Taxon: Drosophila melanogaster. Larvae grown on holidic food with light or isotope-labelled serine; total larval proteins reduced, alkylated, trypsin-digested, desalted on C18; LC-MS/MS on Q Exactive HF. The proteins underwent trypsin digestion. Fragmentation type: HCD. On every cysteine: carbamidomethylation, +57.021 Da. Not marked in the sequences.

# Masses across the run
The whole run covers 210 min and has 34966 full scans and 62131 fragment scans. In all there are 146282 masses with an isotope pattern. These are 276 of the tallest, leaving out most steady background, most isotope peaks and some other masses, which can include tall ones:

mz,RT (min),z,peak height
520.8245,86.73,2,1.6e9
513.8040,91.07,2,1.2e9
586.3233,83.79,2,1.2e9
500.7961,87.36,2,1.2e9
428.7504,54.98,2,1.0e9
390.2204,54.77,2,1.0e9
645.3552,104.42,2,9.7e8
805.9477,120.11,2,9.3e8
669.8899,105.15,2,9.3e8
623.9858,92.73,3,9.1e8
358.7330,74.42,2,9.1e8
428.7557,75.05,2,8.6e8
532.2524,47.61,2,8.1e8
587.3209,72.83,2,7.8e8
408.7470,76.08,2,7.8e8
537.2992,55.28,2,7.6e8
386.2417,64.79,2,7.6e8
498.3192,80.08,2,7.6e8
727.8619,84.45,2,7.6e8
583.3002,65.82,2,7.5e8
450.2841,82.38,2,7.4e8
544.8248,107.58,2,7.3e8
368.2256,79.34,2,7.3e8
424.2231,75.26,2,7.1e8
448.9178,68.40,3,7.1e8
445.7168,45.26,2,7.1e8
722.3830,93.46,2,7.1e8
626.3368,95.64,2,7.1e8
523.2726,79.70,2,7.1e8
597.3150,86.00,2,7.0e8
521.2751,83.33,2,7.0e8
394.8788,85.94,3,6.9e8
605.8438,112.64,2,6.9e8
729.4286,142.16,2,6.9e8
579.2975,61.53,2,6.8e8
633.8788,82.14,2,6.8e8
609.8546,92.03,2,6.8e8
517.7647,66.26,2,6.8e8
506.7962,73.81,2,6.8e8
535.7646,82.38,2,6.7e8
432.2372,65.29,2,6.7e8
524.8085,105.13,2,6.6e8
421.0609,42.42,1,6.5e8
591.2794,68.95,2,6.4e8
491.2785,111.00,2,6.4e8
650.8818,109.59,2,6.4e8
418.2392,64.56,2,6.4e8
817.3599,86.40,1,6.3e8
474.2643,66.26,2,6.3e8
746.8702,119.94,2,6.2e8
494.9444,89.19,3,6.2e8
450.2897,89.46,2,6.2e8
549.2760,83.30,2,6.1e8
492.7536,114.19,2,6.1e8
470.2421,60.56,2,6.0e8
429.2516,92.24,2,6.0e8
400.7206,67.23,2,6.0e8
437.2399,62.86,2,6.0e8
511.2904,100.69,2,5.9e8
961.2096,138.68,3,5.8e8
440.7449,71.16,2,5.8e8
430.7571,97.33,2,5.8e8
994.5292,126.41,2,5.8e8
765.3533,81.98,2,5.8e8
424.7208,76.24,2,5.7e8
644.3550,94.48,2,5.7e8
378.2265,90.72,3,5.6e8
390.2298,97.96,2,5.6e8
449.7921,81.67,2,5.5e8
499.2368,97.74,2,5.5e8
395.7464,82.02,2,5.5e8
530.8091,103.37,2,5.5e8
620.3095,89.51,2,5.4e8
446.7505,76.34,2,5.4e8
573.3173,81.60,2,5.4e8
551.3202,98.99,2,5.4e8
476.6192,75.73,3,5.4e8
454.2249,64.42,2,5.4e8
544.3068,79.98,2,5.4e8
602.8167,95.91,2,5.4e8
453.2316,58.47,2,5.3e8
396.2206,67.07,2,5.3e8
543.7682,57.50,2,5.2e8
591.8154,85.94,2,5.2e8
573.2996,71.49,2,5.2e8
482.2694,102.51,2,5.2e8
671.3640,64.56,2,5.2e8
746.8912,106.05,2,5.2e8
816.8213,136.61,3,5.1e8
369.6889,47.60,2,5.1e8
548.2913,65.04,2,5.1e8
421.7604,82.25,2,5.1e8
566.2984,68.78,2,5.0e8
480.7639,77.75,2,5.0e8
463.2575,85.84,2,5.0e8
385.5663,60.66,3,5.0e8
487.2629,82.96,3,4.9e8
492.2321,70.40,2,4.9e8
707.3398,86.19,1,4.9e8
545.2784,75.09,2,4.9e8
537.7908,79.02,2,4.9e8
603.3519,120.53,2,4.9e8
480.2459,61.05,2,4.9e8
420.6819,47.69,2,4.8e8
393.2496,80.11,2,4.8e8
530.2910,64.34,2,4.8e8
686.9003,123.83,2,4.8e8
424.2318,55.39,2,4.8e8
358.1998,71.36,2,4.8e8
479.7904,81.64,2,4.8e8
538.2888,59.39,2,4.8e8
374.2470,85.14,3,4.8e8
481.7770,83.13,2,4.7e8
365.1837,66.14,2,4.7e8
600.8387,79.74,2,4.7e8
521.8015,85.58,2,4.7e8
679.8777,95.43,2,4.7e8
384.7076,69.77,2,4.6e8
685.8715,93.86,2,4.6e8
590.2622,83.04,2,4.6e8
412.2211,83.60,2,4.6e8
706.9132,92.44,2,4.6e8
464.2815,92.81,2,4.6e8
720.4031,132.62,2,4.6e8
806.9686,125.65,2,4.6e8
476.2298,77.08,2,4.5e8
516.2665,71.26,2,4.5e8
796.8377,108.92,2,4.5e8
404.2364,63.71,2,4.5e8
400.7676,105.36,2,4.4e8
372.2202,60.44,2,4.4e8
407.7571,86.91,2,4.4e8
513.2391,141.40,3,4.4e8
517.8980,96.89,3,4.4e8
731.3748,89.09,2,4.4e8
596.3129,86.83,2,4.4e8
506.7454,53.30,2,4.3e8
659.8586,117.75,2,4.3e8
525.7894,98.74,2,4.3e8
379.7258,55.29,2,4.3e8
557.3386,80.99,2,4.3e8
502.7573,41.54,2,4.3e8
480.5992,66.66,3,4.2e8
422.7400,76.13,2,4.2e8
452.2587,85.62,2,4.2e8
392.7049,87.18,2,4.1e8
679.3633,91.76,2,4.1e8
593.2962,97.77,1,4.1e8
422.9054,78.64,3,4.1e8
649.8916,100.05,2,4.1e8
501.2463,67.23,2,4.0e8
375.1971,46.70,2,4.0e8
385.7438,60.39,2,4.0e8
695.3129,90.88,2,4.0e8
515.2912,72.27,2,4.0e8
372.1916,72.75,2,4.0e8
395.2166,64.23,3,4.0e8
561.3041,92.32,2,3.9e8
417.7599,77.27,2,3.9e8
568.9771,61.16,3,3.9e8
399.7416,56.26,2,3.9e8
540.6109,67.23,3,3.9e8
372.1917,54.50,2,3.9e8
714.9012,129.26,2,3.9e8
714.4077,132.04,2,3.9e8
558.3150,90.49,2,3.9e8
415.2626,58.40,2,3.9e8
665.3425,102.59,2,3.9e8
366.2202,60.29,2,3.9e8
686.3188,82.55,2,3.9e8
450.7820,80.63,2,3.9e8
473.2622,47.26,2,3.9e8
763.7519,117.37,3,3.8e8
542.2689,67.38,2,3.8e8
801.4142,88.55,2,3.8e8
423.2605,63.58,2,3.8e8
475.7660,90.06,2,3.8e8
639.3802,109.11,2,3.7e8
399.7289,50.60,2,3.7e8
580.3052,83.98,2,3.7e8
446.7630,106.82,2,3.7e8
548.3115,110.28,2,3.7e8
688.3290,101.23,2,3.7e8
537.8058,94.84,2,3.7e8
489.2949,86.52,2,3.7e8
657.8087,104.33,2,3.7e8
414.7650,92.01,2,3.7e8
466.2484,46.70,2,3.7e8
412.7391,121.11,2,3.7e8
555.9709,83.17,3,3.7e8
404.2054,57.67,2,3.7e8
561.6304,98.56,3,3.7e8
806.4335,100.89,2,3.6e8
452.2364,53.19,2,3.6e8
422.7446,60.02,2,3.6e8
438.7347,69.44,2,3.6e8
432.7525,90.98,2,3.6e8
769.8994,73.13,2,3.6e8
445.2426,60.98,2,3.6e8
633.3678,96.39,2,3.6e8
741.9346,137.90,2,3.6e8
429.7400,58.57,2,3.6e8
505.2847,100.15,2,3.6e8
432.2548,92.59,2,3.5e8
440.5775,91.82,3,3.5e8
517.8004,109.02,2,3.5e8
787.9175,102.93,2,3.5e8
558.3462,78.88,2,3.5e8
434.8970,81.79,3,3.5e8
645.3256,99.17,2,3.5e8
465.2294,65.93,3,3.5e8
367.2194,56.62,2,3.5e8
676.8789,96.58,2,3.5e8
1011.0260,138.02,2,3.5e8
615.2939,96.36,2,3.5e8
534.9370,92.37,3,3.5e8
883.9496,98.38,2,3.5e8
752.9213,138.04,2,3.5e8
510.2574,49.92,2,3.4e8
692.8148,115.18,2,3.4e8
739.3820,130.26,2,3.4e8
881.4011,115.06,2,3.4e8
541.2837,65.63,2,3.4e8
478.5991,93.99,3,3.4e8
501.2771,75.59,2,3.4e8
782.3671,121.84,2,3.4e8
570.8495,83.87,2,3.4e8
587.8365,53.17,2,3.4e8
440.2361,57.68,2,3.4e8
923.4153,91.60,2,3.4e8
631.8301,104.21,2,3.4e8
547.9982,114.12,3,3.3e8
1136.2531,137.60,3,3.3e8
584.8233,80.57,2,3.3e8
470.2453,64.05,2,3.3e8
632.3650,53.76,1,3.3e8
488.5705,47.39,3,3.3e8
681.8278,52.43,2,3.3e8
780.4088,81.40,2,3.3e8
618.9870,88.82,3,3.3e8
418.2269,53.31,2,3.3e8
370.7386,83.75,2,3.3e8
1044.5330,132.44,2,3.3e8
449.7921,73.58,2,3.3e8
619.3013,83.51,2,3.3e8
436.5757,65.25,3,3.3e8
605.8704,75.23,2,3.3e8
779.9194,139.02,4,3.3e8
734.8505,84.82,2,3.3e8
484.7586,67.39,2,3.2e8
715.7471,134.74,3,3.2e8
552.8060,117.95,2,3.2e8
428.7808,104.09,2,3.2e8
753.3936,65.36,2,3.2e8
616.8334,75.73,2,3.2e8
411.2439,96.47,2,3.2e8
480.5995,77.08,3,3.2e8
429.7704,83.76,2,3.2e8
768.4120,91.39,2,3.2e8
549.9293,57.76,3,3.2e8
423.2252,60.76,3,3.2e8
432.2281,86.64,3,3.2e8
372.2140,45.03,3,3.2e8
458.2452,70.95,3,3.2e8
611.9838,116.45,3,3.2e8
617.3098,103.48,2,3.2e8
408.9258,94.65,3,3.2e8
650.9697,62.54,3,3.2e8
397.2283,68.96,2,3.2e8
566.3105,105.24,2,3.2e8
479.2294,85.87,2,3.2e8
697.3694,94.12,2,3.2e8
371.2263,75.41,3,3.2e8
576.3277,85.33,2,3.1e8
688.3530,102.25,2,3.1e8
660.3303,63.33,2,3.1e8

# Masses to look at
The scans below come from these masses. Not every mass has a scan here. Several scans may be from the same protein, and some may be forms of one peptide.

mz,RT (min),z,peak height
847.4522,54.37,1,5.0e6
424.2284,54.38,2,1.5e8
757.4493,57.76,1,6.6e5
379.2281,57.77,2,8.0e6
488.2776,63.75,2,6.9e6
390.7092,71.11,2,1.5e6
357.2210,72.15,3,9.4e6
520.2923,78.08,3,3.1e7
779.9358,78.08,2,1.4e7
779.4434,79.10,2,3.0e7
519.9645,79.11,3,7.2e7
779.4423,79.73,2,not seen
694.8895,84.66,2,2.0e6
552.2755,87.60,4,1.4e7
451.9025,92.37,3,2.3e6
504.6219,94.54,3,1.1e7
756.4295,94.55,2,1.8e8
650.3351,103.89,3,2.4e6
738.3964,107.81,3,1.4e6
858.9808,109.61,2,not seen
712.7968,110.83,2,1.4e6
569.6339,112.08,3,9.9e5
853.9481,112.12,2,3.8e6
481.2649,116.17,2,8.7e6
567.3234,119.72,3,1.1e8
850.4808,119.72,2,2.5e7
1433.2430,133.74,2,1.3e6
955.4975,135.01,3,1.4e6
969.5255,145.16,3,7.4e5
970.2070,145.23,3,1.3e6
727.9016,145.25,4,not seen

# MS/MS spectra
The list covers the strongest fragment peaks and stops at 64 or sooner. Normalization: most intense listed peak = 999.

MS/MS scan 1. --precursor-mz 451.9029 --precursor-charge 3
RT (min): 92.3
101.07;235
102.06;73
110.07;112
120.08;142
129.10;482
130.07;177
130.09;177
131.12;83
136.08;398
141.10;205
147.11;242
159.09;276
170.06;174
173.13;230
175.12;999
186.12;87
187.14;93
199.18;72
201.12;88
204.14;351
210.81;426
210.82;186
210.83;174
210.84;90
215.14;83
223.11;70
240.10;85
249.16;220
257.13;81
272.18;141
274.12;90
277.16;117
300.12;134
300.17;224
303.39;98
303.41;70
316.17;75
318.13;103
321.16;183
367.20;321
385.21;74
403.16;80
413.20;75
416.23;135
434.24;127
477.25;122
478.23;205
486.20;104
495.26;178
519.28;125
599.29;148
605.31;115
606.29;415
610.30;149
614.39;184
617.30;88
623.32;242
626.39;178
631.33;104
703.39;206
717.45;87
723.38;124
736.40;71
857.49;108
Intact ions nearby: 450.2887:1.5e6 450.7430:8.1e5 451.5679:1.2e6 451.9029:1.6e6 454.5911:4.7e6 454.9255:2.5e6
Peak assignments:
mz,ion
129.10,y1-H2O
606.29,y5-NH3
136.08,Imm-Y
204.14,y2
367.20,y3
159.09,Imm-W
147.11,y1
623.32,y5
101.07,Imm-Q
300.17,b2
478.23,y4-NH3
495.26,y4
130.09,y1-NH3
599.29,b5-H2O
272.18,a2
300.12,internal SET-H2O
477.25,y4-H2O
318.13,internal SET
617.30,b5
186.12,y2-H2O
403.16,internal WSE
102.06,Imm-E
736.40,y6
Possible sequences:
* IWSETLQQYGK isolated at M+1, high

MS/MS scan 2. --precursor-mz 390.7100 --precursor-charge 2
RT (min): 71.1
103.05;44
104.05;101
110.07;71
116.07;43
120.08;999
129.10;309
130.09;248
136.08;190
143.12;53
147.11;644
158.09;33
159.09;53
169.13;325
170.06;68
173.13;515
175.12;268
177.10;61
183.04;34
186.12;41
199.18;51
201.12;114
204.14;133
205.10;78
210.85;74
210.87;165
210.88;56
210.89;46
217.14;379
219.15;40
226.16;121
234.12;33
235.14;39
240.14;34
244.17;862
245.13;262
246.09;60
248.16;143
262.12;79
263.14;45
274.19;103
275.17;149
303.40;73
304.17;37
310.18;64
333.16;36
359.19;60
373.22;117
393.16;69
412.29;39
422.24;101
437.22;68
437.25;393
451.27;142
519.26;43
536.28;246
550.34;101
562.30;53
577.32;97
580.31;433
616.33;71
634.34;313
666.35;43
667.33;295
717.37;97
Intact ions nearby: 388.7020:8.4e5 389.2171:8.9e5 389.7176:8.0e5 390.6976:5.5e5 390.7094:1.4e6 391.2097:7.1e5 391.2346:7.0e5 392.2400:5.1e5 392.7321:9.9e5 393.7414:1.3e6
Peak assignments:
mz,ion
120.08,Imm-F
147.11,y1
217.14,a2
129.10,y1-H2O
667.33,y6
245.13,b2
130.09,y1-NH3
536.28,y5
275.17,y3
204.14,y2
104.05,Imm-M
422.24,y4
393.16,internal MNF
519.26,y5-NH3
186.12,y2-H2O
333.16,internal NFA
Possible sequences:
* IMNFAGK, high

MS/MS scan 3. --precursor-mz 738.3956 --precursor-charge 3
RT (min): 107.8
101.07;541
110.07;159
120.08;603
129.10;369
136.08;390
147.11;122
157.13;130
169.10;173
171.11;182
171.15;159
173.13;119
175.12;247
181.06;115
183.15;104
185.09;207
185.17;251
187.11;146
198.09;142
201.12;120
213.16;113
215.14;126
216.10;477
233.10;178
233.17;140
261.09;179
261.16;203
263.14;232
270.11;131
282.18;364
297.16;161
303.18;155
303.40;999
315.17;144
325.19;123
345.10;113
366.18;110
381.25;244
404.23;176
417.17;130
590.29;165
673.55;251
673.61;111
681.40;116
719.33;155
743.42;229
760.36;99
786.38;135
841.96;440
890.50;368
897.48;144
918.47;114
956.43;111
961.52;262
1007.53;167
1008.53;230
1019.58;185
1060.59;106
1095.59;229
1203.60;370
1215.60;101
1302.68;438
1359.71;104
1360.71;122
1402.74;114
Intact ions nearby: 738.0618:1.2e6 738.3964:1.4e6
Peak assignments:
mz,ion
101.07,Imm-Q
841.96,y16++
1302.68,y12
1203.60,y11
282.18,internal PAL
175.12,y1
381.25,internal PALV
404.23,y3
169.10,b2-H2O
590.29,y5
297.16,b3-H2O
303.18,y2
719.33,y6
187.11,b2
315.17,b3
897.48,y17-NH3++
918.47,y8
Possible sequences:
* VSQSQPALVVGDIAKEADTQR isolated at M+1, high

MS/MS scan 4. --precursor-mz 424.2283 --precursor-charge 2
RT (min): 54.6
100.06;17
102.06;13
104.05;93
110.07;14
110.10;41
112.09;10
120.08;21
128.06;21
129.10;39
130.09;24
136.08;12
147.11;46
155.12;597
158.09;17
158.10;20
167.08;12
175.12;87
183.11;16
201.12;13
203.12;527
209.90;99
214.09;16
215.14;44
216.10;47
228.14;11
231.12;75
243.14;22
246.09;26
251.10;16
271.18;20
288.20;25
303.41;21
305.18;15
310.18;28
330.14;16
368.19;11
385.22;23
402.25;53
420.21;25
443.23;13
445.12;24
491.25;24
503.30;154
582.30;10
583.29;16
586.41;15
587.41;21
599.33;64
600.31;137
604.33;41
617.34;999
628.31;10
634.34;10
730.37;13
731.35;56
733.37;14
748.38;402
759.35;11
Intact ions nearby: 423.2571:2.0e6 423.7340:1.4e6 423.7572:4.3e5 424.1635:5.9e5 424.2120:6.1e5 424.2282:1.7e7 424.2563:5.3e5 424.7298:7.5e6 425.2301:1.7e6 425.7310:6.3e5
Peak assignments:
mz,ion
617.34,y5
203.12,a2
748.38,y6
503.30,y4
600.31,y5-NH3
104.05,Imm-M
175.12,y1
231.12,b2
599.33,y5-H2O
731.35,y6-NH3
402.25,y3
216.10,internal NT
246.09,internal MN
288.20,y2
385.22,y3-NH3
271.18,y2-NH3
158.09,y1-NH3
330.14,internal NTN
443.23,internal NTNL
730.37,y6-H2O
228.14,internal NL
112.09,Imm-R-NH3
Possible sequences:
* VMNTNLR, high

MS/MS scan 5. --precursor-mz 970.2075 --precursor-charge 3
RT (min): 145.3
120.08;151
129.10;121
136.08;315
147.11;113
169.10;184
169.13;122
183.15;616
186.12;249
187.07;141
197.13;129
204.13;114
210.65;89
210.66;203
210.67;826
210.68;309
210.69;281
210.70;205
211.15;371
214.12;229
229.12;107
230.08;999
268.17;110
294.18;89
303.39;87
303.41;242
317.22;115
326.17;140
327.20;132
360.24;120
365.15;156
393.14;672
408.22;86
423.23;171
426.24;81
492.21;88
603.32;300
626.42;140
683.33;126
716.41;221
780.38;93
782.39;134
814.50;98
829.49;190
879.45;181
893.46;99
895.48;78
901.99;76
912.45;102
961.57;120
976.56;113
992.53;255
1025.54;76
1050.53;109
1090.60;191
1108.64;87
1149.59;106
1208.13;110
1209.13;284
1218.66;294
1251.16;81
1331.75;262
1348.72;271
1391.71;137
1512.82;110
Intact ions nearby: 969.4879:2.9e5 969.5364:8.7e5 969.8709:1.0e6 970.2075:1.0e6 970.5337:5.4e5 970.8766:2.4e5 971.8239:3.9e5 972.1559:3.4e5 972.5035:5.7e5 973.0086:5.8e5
Peak assignments:
mz,ion
183.15,a2
211.15,b2
603.32,y5
1218.66,y10
1348.72,y24++
1331.75,y11
992.53,b9
716.41,y6
1090.60,y9
829.49,y7
423.23,internal PPVE
120.08,Imm-F
326.17,internal PVE
327.20,internal NVL
683.33,internal PVEVEE
129.10,y1-H2O
360.24,y3
147.11,y1
976.56,y8
893.46,b8
294.18,internal PPV
Possible sequences:
* LPPVEVEEVLGEANVLQNFLINEGRK isolated at M+2, medium
* LPPVEVEEVLGEAN[+0.9840]VLQNFLINEGRK isolated at M+1, very low
Either deamidation, or the instrument picked a heavier isotope.

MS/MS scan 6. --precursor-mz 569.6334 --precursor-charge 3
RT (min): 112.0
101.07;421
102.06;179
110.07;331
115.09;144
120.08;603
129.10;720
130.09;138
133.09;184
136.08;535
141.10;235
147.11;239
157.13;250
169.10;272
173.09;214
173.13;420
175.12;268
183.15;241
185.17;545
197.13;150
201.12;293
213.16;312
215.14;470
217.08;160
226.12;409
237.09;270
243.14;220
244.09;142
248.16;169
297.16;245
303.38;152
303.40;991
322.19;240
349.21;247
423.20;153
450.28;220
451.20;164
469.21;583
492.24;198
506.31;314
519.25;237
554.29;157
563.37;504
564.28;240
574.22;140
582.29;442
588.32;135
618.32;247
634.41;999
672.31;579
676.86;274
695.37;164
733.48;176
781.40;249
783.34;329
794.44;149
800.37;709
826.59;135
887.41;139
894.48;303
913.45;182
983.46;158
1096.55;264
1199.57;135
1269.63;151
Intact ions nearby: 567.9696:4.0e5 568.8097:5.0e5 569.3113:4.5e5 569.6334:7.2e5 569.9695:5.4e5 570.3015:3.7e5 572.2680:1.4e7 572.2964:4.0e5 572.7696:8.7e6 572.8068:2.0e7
Peak assignments:
mz,ion
129.10,y1-H2O
800.37,y6
469.21,internal PQAGD
672.31,y5
185.17,a2
136.08,Imm-Y
582.29,internal PQAGDI
101.07,Imm-Q
783.34,y6-NH3
213.16,b2
349.21,y3
297.16,internal PQA
147.11,y1
913.45,y7
248.16,y2
1269.63,y11
794.44,b8
244.09,internal AGD
130.09,y1-NH3
Possible sequences:
* VLPQAGDILQCYTTK, high

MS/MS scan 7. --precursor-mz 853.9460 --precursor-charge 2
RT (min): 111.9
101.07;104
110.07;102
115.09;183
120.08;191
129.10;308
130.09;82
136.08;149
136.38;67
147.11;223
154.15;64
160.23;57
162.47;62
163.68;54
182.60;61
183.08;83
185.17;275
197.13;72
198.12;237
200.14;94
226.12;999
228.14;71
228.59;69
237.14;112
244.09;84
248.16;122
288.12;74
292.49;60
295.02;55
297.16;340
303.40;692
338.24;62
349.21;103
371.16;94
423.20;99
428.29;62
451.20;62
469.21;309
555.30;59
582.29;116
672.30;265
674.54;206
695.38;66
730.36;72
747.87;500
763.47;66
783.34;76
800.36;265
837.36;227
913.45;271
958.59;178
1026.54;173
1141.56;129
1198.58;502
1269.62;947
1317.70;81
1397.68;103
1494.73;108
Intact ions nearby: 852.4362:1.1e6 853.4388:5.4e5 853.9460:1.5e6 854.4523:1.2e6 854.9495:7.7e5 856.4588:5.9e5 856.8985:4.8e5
The same neutral mass as scan 6, in a different charge state and at about the same time. Shared peaks include that scan's y1, y2, y3, y5, y6, y7 and y11.
Peak assignments:
mz,ion
226.12,internal PQ
1269.62,y11
1198.58,y10
747.87,y13++
297.16,internal PQA
469.21,internal PQAGD
129.10,y1-H2O
185.17,a2
913.45,y7
672.30,y5
800.36,y6
198.12,internal PQ-CO
147.11,y1
1026.54,y8
136.08,Imm-Y
1141.56,y9
248.16,y2
582.29,internal PQAGDI
1494.73,y13
101.07,Imm-Q
349.21,y3
1397.68,y12
244.09,internal AGD
130.09,y1-NH3
783.34,y6-NH3
Possible sequences:
* VLPQAGDILQCYTTK, high

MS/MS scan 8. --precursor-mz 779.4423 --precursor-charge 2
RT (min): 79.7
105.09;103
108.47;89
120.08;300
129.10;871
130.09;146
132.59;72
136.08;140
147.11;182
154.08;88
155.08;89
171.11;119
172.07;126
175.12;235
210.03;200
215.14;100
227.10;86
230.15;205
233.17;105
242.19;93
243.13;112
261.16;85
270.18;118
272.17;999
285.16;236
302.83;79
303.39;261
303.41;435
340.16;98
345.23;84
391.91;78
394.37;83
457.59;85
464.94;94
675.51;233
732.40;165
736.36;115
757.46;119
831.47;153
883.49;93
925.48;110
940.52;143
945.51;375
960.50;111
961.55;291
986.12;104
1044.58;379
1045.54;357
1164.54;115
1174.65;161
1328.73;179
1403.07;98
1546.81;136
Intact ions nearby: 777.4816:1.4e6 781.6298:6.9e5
Peak assignments:
mz,ion
1044.58,y10
945.51,y9
175.12,y1
230.15,b2
1328.73,y13
732.40,y7
831.47,y8
345.23,y3
Possible sequences:
* TKGNIVNVSSVNGIR, high

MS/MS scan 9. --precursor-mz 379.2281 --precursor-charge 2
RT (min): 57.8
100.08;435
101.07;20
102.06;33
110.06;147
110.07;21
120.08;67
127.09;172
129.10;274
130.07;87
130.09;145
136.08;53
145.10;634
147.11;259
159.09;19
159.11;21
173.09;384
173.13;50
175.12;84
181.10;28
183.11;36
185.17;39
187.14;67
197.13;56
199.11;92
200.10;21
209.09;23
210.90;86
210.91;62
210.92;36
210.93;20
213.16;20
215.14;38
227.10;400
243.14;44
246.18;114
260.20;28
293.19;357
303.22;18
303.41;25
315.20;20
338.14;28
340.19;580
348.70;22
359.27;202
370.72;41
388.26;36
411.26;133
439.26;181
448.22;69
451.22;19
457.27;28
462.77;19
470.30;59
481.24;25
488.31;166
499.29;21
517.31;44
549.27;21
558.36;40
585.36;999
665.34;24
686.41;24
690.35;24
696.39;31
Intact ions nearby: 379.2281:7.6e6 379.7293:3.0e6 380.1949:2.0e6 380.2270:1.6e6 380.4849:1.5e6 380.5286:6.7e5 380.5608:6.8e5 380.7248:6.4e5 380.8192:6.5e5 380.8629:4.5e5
Peak assignments:
mz,ion
585.36,y5
145.10,a2
340.19,internal PEL
227.10,internal PE
173.09,b2
293.19,y5++
129.10,y1-H2O
147.11,y1
359.27,y3
439.26,internal PELV
488.31,y4
130.09,y1-NH3
246.18,y2
199.11,internal TP
470.30,y4-H2O
243.14,internal EL
185.17,internal LV-CO
215.14,internal EL-CO
102.06,Imm-E
181.10,internal TP-H2O
686.41,y6
209.09,internal PE-H2O
213.16,internal LV
Possible sequences:
* ATPELVK, high

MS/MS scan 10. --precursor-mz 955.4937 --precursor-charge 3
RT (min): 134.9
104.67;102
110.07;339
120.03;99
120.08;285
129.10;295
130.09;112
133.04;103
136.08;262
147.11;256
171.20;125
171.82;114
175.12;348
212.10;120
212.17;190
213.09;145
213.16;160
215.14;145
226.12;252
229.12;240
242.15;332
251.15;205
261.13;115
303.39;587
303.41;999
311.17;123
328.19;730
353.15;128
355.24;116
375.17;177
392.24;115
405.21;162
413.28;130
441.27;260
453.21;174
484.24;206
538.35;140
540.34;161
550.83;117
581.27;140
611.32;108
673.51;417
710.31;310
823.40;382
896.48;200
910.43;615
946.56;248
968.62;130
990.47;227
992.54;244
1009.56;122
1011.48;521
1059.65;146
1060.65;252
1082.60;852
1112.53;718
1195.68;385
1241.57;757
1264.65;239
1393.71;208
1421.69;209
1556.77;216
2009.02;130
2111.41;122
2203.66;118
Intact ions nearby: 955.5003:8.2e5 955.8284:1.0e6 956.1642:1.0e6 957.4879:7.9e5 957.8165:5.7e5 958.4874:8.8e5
Peak assignments:
mz,ion
1241.57,y10
328.19,b3
1112.53,y9
910.43,y7
1011.48,y8
823.40,y6
175.12,y1
242.15,internal AGI
710.31,y5
136.08,Imm-Y
441.27,b4
992.54,b10-NH3
229.12,b2
896.48,b9
453.21,y3
540.34,b5
581.27,y4
413.28,a4
355.24,internal AGII
Possible sequences:
* LDVLVNNAGIIETGTIETTSLEQYDR, high

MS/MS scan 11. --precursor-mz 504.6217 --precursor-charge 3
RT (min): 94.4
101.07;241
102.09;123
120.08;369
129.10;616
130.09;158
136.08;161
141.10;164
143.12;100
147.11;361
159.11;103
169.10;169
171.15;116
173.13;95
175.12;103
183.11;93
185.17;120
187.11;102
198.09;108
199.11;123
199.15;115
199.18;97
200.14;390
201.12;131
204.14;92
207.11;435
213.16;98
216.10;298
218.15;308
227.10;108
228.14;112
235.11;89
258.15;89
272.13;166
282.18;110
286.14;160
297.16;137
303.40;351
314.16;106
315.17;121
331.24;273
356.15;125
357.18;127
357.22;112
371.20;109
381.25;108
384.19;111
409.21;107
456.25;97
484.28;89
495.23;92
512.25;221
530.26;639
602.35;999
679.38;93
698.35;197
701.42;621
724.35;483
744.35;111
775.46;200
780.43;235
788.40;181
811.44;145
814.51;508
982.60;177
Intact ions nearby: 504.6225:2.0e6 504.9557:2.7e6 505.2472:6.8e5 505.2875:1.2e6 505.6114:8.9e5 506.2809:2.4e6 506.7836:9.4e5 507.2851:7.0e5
Peak assignments:
mz,ion
602.35,y6
530.26,b5
701.42,y7
129.10,y1-H2O
814.51,y8
200.14,y2-H2O
147.11,y1
218.15,y2
216.10,internal SQ
331.24,y3
101.07,Imm-Q
512.25,b5-H2O
698.35,b7
982.60,y10
169.10,b2-H2O
272.13,internal VGD
286.14,internal GDI
130.09,y1-NH3
811.44,b8
297.16,b3-H2O
201.12,y2-NH3
357.18,internal GDIA
315.17,b3
185.17,internal LV-CO
171.15,internal VV-CO
199.15,internal VV
384.19,b4-H2O
282.18,internal PAL
371.20,internal VVGD
198.09,internal SQ-H2O
381.25,internal PALV
159.11,a2
187.11,b2
213.16,internal LV
Possible sequences:
* VSQSQPALVVGDIAK, high

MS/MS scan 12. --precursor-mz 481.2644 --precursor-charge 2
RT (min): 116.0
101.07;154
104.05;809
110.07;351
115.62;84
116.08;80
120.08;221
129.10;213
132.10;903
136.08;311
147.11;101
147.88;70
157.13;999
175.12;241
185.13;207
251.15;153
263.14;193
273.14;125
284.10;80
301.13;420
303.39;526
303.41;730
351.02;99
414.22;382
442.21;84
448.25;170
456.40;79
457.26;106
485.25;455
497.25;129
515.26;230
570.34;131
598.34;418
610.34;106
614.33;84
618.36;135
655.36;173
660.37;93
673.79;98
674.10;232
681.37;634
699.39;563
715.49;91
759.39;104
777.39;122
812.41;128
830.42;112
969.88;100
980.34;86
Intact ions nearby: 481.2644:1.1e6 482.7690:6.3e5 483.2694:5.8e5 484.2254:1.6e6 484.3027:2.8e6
Peak assignments:
mz,ion
157.13,a2
132.10,y1
104.05,Imm-M
681.37,b6-H2O
699.39,b6
485.25,b4
301.13,internal YH
598.34,b5
414.22,internal IYH
110.07,Imm-H
136.08,Imm-Y
515.26,internal YHLT
185.13,b2
263.14,y2
251.15,internal HL
570.34,a5
812.41,b7-H2O
273.14,internal YH-CO
777.39,y6
830.42,b7
457.26,a4
759.39,y6-H2O
614.33,y5
Possible sequences:
* AIYHLTML, high

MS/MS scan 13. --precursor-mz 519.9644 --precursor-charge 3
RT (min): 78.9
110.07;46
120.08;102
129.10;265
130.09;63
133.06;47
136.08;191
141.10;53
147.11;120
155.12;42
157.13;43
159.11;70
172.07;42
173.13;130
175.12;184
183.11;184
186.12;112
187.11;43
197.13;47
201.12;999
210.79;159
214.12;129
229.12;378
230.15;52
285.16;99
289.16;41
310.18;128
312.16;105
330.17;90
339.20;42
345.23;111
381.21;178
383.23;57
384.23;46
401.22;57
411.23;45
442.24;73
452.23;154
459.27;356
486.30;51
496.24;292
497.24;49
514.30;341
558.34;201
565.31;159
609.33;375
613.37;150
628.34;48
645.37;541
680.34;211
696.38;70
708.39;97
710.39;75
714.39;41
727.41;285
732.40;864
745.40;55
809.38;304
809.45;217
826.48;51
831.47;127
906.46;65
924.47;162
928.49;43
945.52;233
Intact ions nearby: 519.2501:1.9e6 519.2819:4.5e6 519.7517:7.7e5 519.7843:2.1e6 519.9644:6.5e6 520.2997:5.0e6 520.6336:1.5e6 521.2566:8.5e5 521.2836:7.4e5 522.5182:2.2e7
The same neutral mass as scan 8, in a different charge state. Shared peaks include scan 8's b2, y1, y3, y7, y8 and y9.
Peak assignments:
mz,ion
732.40,y7
645.37,y6
459.27,y4
514.30,b5
727.41,b7
945.52,y9
558.34,y5
175.12,y1
613.37,b6
831.47,y8
345.23,y3
285.16,internal GNI
710.39,b7-NH3
442.24,y4-NH3
401.22,b4
230.15,b2
826.48,b8
486.30,a5
628.34,y6-NH3
384.23,internal GNIV
928.49,y9-NH3
714.39,y7-H2O
Possible sequences:
* TKGNIVNVSSVNGIR, high

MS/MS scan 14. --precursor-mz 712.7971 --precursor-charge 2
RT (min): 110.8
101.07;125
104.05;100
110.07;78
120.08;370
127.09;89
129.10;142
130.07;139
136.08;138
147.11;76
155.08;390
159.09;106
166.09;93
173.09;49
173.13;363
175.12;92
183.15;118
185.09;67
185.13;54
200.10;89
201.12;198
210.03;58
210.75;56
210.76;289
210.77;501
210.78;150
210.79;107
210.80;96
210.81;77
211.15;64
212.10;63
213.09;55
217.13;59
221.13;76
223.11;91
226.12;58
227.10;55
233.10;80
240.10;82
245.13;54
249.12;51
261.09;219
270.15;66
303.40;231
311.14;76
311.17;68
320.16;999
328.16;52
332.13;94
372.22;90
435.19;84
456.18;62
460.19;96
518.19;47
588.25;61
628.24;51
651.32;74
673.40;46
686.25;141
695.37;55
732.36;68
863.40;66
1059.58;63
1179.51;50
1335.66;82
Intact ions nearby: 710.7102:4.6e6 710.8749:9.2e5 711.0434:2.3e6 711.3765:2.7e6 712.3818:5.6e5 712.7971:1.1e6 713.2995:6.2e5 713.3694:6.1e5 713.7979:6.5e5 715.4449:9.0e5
Peak assignments:
mz,ion
320.16,y3
120.08,Imm-F
261.09,b2
101.07,Imm-Q
159.09,Imm-W
104.05,Imm-M
460.19,b4
332.13,b3
166.09,y1
223.11,y2
435.19,y4
233.10,a2
588.25,b5
328.16,internal AQQ
518.19,internal TDWD
Possible sequences:
* MEAQQTDWDPGF, high

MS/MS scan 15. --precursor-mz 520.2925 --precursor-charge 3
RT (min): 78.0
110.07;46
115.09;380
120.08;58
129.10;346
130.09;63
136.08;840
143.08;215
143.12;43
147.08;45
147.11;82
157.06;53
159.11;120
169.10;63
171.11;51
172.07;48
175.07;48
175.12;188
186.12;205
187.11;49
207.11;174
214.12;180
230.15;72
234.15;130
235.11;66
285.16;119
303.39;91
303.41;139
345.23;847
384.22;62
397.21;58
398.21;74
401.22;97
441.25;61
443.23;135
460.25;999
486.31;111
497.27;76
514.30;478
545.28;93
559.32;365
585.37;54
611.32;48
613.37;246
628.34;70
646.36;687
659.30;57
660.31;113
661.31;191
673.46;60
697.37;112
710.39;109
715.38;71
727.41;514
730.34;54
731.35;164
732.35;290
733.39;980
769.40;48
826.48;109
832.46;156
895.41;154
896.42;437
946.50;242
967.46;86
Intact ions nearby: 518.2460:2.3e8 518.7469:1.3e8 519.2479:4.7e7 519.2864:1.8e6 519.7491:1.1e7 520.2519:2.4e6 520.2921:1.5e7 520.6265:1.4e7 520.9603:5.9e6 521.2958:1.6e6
Relative to scan 13, this peptide measures about 0.98 Da heavier. Shared peaks include scan 13's b2, b4, b5, b6, b7, b8, y1 and y3. Moved by the same mass: that scan's y4 to 460.25, y5 to 559.32, y6 to 646.36, y7 to 733.39, y8 to 832.46.
Peak assignments:
mz,ion
460.25,y4
733.39,y7
345.23,y3
646.36,y6
727.41,b7
514.30,b5
559.32,y5
613.37,b6
946.50,y9
186.12,internal KG
175.12,y1
214.12,internal VN
832.46,y8
443.23,y4-NH3
159.11,internal VS-CO
285.16,internal GNI
486.31,a5
826.48,b8
710.39,b7-NH3
401.22,b4
497.27,b5-NH3
230.15,b2
715.38,y7-H2O
628.34,y6-H2O
169.10,internal VS-H2O
384.22,internal GNIV
441.25,internal NIVN
585.37,a6
157.06,internal SS-H2O
171.11,internal GI
187.11,internal VS
175.07,internal SS
172.07,internal GN
147.08,internal SS-CO
143.12,internal GI-CO
Possible sequences:
* TKGNIVNVSSVN[+0.9840]GIR, high

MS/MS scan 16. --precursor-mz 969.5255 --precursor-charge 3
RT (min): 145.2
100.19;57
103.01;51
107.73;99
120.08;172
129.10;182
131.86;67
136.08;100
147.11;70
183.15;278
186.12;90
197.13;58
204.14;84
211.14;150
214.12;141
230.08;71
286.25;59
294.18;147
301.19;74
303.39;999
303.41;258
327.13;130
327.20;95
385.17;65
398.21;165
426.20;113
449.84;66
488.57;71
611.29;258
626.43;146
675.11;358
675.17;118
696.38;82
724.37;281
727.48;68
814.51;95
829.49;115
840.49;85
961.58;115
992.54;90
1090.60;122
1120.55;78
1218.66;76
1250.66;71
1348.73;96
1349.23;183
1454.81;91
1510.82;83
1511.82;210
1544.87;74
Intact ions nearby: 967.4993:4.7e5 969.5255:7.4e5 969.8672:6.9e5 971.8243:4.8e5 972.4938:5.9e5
Peak assignments:
mz,ion
183.15,a2
1349.23,y24++ isotope
129.10,y1-H2O
120.08,Imm-F
211.14,b2
1090.60,y9
829.49,y7
1348.73,y24++
992.54,b9
1218.66,y10
1250.66,y22++
147.11,y1
Possible sequences:
* LPPVEVEEVLGEANVLQNFLINEGRK, fairly high

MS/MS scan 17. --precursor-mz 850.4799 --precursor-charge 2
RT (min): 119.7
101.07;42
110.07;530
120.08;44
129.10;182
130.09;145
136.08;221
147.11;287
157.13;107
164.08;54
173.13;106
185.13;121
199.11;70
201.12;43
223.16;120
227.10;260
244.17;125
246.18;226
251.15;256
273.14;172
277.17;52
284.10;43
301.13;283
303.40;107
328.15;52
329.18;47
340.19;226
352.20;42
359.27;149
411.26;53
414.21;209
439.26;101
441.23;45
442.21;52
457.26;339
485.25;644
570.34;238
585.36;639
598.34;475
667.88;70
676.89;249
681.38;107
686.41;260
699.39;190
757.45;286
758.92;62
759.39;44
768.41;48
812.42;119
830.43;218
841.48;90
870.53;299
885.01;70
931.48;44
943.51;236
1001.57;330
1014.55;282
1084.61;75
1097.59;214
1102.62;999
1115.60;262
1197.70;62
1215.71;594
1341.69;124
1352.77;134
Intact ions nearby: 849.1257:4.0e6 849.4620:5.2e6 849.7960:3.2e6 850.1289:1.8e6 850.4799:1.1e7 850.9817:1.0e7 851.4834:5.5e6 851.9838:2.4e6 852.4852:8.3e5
Against scan 12, the neutral mass is about 738.43 Da heavier. Recurring here: that scan's b2, b4, b5, b6 and b7. Moved by the same mass: scan 12's y1 to 870.53 (y8 here), y2 to 1001.57 (y9 here), y5 to 1352.77 (y12 here).
Peak assignments:
mz,ion
1102.62,y10
485.25,b4
585.36,y5
1215.71,y11
110.07,Imm-H
598.34,b5
457.26,a4
1001.57,y9
870.53,y8
147.11,y1
757.45,y7
301.13,internal YH
1014.55,b9
1115.60,b10
227.10,internal PE
686.41,y6
251.15,internal HL
676.89,y12++
570.34,a5
943.51,b8
246.18,y2
340.19,internal PEL
136.08,Imm-Y
830.43,b7
1097.59,b10-H2O
414.21,internal IYH
699.39,b6
129.10,y1-H2O
273.14,internal YH-CO
359.27,y3
130.09,y1-NH3
1352.77,y12
1341.69,b12
185.13,b2
223.16,internal HL-CO
812.42,b7-H2O
157.13,a2
681.38,b6-H2O
439.26,internal PELV
841.48,parent-H2O++
1084.61,y10-H2O
199.11,internal TP
667.88,y12-H2O++
1197.70,y11-H2O
328.15,internal TPE
441.23,internal TPEL
352.20,internal HLT
Possible sequences:
* AIYHLTMLATPELVK, high

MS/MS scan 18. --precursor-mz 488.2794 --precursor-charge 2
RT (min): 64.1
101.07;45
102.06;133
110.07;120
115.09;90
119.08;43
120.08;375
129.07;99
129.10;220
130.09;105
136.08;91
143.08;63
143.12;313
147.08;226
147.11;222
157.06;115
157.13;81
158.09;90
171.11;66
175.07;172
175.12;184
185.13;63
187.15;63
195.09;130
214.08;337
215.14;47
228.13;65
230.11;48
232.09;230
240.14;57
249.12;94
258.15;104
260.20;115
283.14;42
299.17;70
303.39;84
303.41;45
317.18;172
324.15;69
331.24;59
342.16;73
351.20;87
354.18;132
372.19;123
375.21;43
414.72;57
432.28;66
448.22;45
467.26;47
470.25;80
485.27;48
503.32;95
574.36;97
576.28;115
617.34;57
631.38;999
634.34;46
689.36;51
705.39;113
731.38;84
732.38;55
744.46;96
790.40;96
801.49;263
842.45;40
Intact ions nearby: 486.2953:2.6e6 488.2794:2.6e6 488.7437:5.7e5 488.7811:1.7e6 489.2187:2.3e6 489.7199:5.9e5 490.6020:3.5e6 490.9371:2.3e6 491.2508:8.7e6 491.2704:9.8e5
Peak assignments:
mz,ion
631.38,y7
214.08,b3-H2O
143.12,internal GI-CO
801.49,y9
232.09,b3
147.08,a2
147.11,y1
129.10,y1-H2O
175.07,b2
157.06,b2-H2O
260.20,y2
130.09,y1-NH3
258.15,internal SGI
129.07,internal GA
574.36,y6
744.46,y8
503.32,y5
115.09,internal AA-CO
157.13,internal AI-CO
299.17,internal GIGA
432.28,y4
171.11,internal GI
228.13,internal GIG
143.08,internal AA
185.13,internal AI
331.24,y3
240.14,internal SGI-H2O
101.07,internal GA-CO
Possible sequences:
* SSGIGAATAIK, high

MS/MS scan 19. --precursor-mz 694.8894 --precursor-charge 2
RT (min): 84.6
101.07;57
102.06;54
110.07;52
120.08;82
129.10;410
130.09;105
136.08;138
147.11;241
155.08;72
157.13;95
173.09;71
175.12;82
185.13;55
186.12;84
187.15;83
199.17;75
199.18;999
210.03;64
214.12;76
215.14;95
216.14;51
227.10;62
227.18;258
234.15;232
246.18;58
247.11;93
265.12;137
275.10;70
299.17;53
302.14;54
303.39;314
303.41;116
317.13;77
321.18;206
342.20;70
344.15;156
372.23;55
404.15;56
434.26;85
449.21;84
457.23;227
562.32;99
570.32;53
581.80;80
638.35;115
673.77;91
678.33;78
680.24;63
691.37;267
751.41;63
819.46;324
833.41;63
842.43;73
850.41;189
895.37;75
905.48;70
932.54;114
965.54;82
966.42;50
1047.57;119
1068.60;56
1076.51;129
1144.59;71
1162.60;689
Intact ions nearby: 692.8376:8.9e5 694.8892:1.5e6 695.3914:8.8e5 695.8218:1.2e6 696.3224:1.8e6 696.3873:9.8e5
Peak assignments:
mz,ion
199.18,a2
1162.60,y10
129.10,y1-H2O
819.46,y7
691.37,y6
227.18,b2
147.11,y1
234.15,y2
457.23,b4
321.18,y3
344.15,internal IDD
1047.57,y9
638.35,y11++
932.54,y8
130.09,y1-NH3
562.32,y5
434.26,y4
581.80,y10++
1144.59,y10-H2O
342.20,b3
101.07,Imm-Q
1068.60,b9
102.06,Imm-E
570.32,b5
216.14,y2-H2O
Possible sequences:
* LIDDLKEQLSSK, high

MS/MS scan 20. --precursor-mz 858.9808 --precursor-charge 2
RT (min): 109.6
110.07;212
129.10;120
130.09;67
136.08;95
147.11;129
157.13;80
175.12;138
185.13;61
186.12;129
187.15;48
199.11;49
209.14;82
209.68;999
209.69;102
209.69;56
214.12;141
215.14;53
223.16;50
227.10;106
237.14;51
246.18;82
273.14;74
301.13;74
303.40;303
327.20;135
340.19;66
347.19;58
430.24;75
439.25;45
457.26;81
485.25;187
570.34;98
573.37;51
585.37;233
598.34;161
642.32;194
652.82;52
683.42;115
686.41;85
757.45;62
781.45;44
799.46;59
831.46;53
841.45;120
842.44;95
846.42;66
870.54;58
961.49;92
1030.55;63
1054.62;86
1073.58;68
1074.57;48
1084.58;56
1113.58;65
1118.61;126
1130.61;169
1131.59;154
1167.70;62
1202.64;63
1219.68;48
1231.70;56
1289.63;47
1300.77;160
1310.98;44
Peak assignments:
mz,ion
585.37,y5
110.07,Imm-H
485.25,b4
598.34,b5
1131.59,b10
147.11,y1
1118.61,y10
129.10,y1-H2O
570.34,a5
136.08,Imm-Y
1054.62,y10-CH4SO
686.41,y6
246.18,y2
457.26,a4
157.13,a2
130.09,y1-NH3
340.19,internal PEL
846.42,b7
1113.58,b10-H2O
1030.55,b9
1167.70,y11-CH4SO
757.45,y7
185.13,b2
870.54,y8
1231.70,y11
439.25,internal PELV
Possible sequences:
* AIYHLTM[+15.9949]LATPELVK isolated at M+1, high

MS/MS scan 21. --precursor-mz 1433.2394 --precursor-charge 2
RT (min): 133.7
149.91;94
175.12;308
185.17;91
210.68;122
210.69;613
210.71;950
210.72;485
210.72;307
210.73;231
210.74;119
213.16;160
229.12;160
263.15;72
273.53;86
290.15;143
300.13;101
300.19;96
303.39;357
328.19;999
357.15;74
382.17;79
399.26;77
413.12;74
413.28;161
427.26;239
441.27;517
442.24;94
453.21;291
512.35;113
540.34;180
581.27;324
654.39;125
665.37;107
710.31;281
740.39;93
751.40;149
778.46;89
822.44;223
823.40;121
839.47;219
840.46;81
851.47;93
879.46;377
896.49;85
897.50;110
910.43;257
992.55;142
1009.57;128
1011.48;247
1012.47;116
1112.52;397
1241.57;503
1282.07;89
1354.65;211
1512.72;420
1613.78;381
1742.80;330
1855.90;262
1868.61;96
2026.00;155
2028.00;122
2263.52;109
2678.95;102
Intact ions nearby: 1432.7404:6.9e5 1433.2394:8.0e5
Peak assignments:
mz,ion
328.19,b3
441.27,b4
1241.57,y10
1512.72,y13
1112.52,y9
1613.78,y14
879.46,b9-NH3
1742.80,y15
581.27,y4
175.12,y1
453.21,y3
710.31,y5
1855.90,y16
910.43,y7
1011.48,y8
427.26,internal DVLV
822.44,b8-NH3
839.47,b8
1354.65,y11
540.34,b5
413.28,a4
213.16,internal VL
229.12,b2
2026.00,y18
751.40,b7-NH3
290.15,y2
992.55,b10-NH3
1009.57,b10
654.39,b6
823.40,y6
512.35,a5
897.50,b9 isotope
300.13,internal NNA
300.19,a3
185.17,internal VL-CO
896.49,b9
357.15,internal NNAG
Possible sequences:
* LDVLVNNAGIIETGTIETTSLEQYDR isolated at M+1, high

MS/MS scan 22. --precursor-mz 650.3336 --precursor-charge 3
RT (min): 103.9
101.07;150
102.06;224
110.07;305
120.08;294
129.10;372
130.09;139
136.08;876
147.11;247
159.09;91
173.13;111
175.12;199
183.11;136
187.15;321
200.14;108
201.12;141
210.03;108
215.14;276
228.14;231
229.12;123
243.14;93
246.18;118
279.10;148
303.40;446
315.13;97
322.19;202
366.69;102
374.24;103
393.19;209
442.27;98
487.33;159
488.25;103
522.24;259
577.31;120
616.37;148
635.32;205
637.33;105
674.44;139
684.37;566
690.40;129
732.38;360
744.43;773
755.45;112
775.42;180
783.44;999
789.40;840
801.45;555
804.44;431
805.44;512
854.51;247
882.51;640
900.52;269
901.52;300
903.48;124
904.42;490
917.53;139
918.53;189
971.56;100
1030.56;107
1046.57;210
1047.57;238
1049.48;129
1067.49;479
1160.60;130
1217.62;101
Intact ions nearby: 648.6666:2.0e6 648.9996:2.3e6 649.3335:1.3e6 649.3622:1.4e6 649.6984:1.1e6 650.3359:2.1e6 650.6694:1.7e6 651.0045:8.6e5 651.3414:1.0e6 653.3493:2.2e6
Peak assignments:
mz,ion
783.44,b7
136.08,Imm-Y
789.40,y7
882.51,b8
684.37,b6
904.42,y8
1067.49,y9
732.38,y6
522.24,y4
854.51,a8
102.06,Imm-E
393.19,y3
635.32,y5
175.12,y1
1160.60,b10
1049.48,y9-H2O
755.45,a7
366.69,y6++
1217.62,b11
Possible sequences:
* LLRDGEVVYDGPLESMR, high
Likely also present: IAHPSALNLEVGQEIQVK (3+, m/z 649.37): y1 147.11, y2 246.18, b3 322.19, y3 374.24, y4 487.33, b6 577.31, y5 616.37, b7 690.40, y6 744.43, y7 801.45, b8 804.44, y8 900.52, b9 917.53, b10 1046.57

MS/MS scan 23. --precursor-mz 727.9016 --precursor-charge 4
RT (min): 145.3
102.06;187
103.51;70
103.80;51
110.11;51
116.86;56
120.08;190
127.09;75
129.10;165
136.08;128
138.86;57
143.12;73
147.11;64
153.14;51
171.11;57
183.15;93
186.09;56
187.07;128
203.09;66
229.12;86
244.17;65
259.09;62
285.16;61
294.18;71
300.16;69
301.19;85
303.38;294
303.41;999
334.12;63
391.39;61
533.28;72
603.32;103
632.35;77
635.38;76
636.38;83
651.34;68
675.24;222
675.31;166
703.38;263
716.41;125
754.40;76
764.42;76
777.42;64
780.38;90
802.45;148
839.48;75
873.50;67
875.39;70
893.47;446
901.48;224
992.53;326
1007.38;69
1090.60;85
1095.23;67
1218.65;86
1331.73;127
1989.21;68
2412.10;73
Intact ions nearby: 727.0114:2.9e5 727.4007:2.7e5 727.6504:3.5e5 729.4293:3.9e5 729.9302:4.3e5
Peak assignments:
mz,ion
893.47,b8
992.53,b9
901.48,y16++
120.08,Imm-F
102.06,Imm-E
129.10,y1-H2O
716.41,y6
603.32,y5
183.15,a2
1218.65,y10
1090.60,y9
636.38,b6 isotope
764.42,b7
635.38,b6
294.18,internal PPV
300.16,internal LGE
651.34,internal PPVEVE
147.11,y1
285.16,internal ANV
Possible sequences:
* LPPVEVEEVLGEANVLQNFLINEGRK isolated at M+2, fairly high

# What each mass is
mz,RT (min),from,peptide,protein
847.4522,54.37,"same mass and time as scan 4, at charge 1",VMNTNLR,RH24570p (Q8IGG7)
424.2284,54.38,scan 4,VMNTNLR,RH24570p (Q8IGG7)
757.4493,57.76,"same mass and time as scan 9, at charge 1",ATPELVK,RH24570p (Q8IGG7)
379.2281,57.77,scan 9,ATPELVK,RH24570p (Q8IGG7)
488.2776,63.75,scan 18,SSGIGAATAIK,RH24570p (Q8IGG7)
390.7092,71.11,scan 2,IMNFAGK,RH24570p (Q8IGG7)
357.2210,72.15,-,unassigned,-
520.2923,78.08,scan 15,TKGNIVNVSSVN[+0.9840]GIR,RH24570p (Q8IGG7)
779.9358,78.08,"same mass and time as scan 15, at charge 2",TKGNIVNVSSVN[+0.9840]GIR,RH24570p (Q8IGG7)
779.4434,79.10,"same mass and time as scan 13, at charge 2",TKGNIVNVSSVNGIR,RH24570p (Q8IGG7)
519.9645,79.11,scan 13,TKGNIVNVSSVNGIR,RH24570p (Q8IGG7)
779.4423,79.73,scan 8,TKGNIVNVSSVNGIR,RH24570p (Q8IGG7)
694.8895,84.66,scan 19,LIDDLKEQLSSK,mIF2
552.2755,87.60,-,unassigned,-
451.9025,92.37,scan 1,IWSETLQQYGK isolated at M+1,RH24570p (Q8IGG7)
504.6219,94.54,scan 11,VSQSQPALVVGDIAK,RH24570p (Q8IGG7)
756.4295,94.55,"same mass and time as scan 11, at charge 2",VSQSQPALVVGDIAK,RH24570p (Q8IGG7)
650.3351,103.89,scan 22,LLRDGEVVYDGPLESMR,mIF2
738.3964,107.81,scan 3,VSQSQPALVVGDIAKEADTQR isolated at M+1,RH24570p (Q8IGG7)
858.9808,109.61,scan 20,AIYHLTM[+15.9949]LATPELVK isolated at M+1,RH24570p (Q8IGG7)
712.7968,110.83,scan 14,MEAQQTDWDPGF,mIF2
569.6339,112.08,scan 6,VLPQAGDILQCYTTK,mIF2
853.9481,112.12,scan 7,VLPQAGDILQCYTTK,mIF2
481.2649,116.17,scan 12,AIYHLTML,RH24570p (Q8IGG7)
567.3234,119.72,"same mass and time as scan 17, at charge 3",AIYHLTMLATPELVK,RH24570p (Q8IGG7)
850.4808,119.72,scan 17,AIYHLTMLATPELVK,RH24570p (Q8IGG7)
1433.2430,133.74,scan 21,LDVLVNNAGIIETGTIETTSLEQYDR isolated at M+1,RH24570p (Q8IGG7)
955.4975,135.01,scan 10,LDVLVNNAGIIETGTIETTSLEQYDR,RH24570p (Q8IGG7)
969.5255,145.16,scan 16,LPPVEVEEVLGEANVLQNFLINEGRK,mIF2
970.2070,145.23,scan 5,LPPVEVEEVLGEANVLQNFLINEGRK isolated at M+2 (uncertain),mIF2
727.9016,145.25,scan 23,LPPVEVEEVLGEANVLQNFLINEGRK isolated at M+2,mIF2

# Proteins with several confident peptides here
- Scans 1, 2, 3, 4, 8, 9, 10, 11, 12, 13, 15, 17, 18, 20 and 21: 11 peptides of RH24570p (CG2907, Q8IGG7). These scans cover residues 13-19, 27-37 and 65-159 of its 269 residues.
- Scans 5, 6, 7, 14, 16, 19, 22 and 23: 5 peptides of FI21480p1 (mIF2, Q9VAV2). These scans cover residues 571-608, 630-646 and 670-696 of its 696 residues.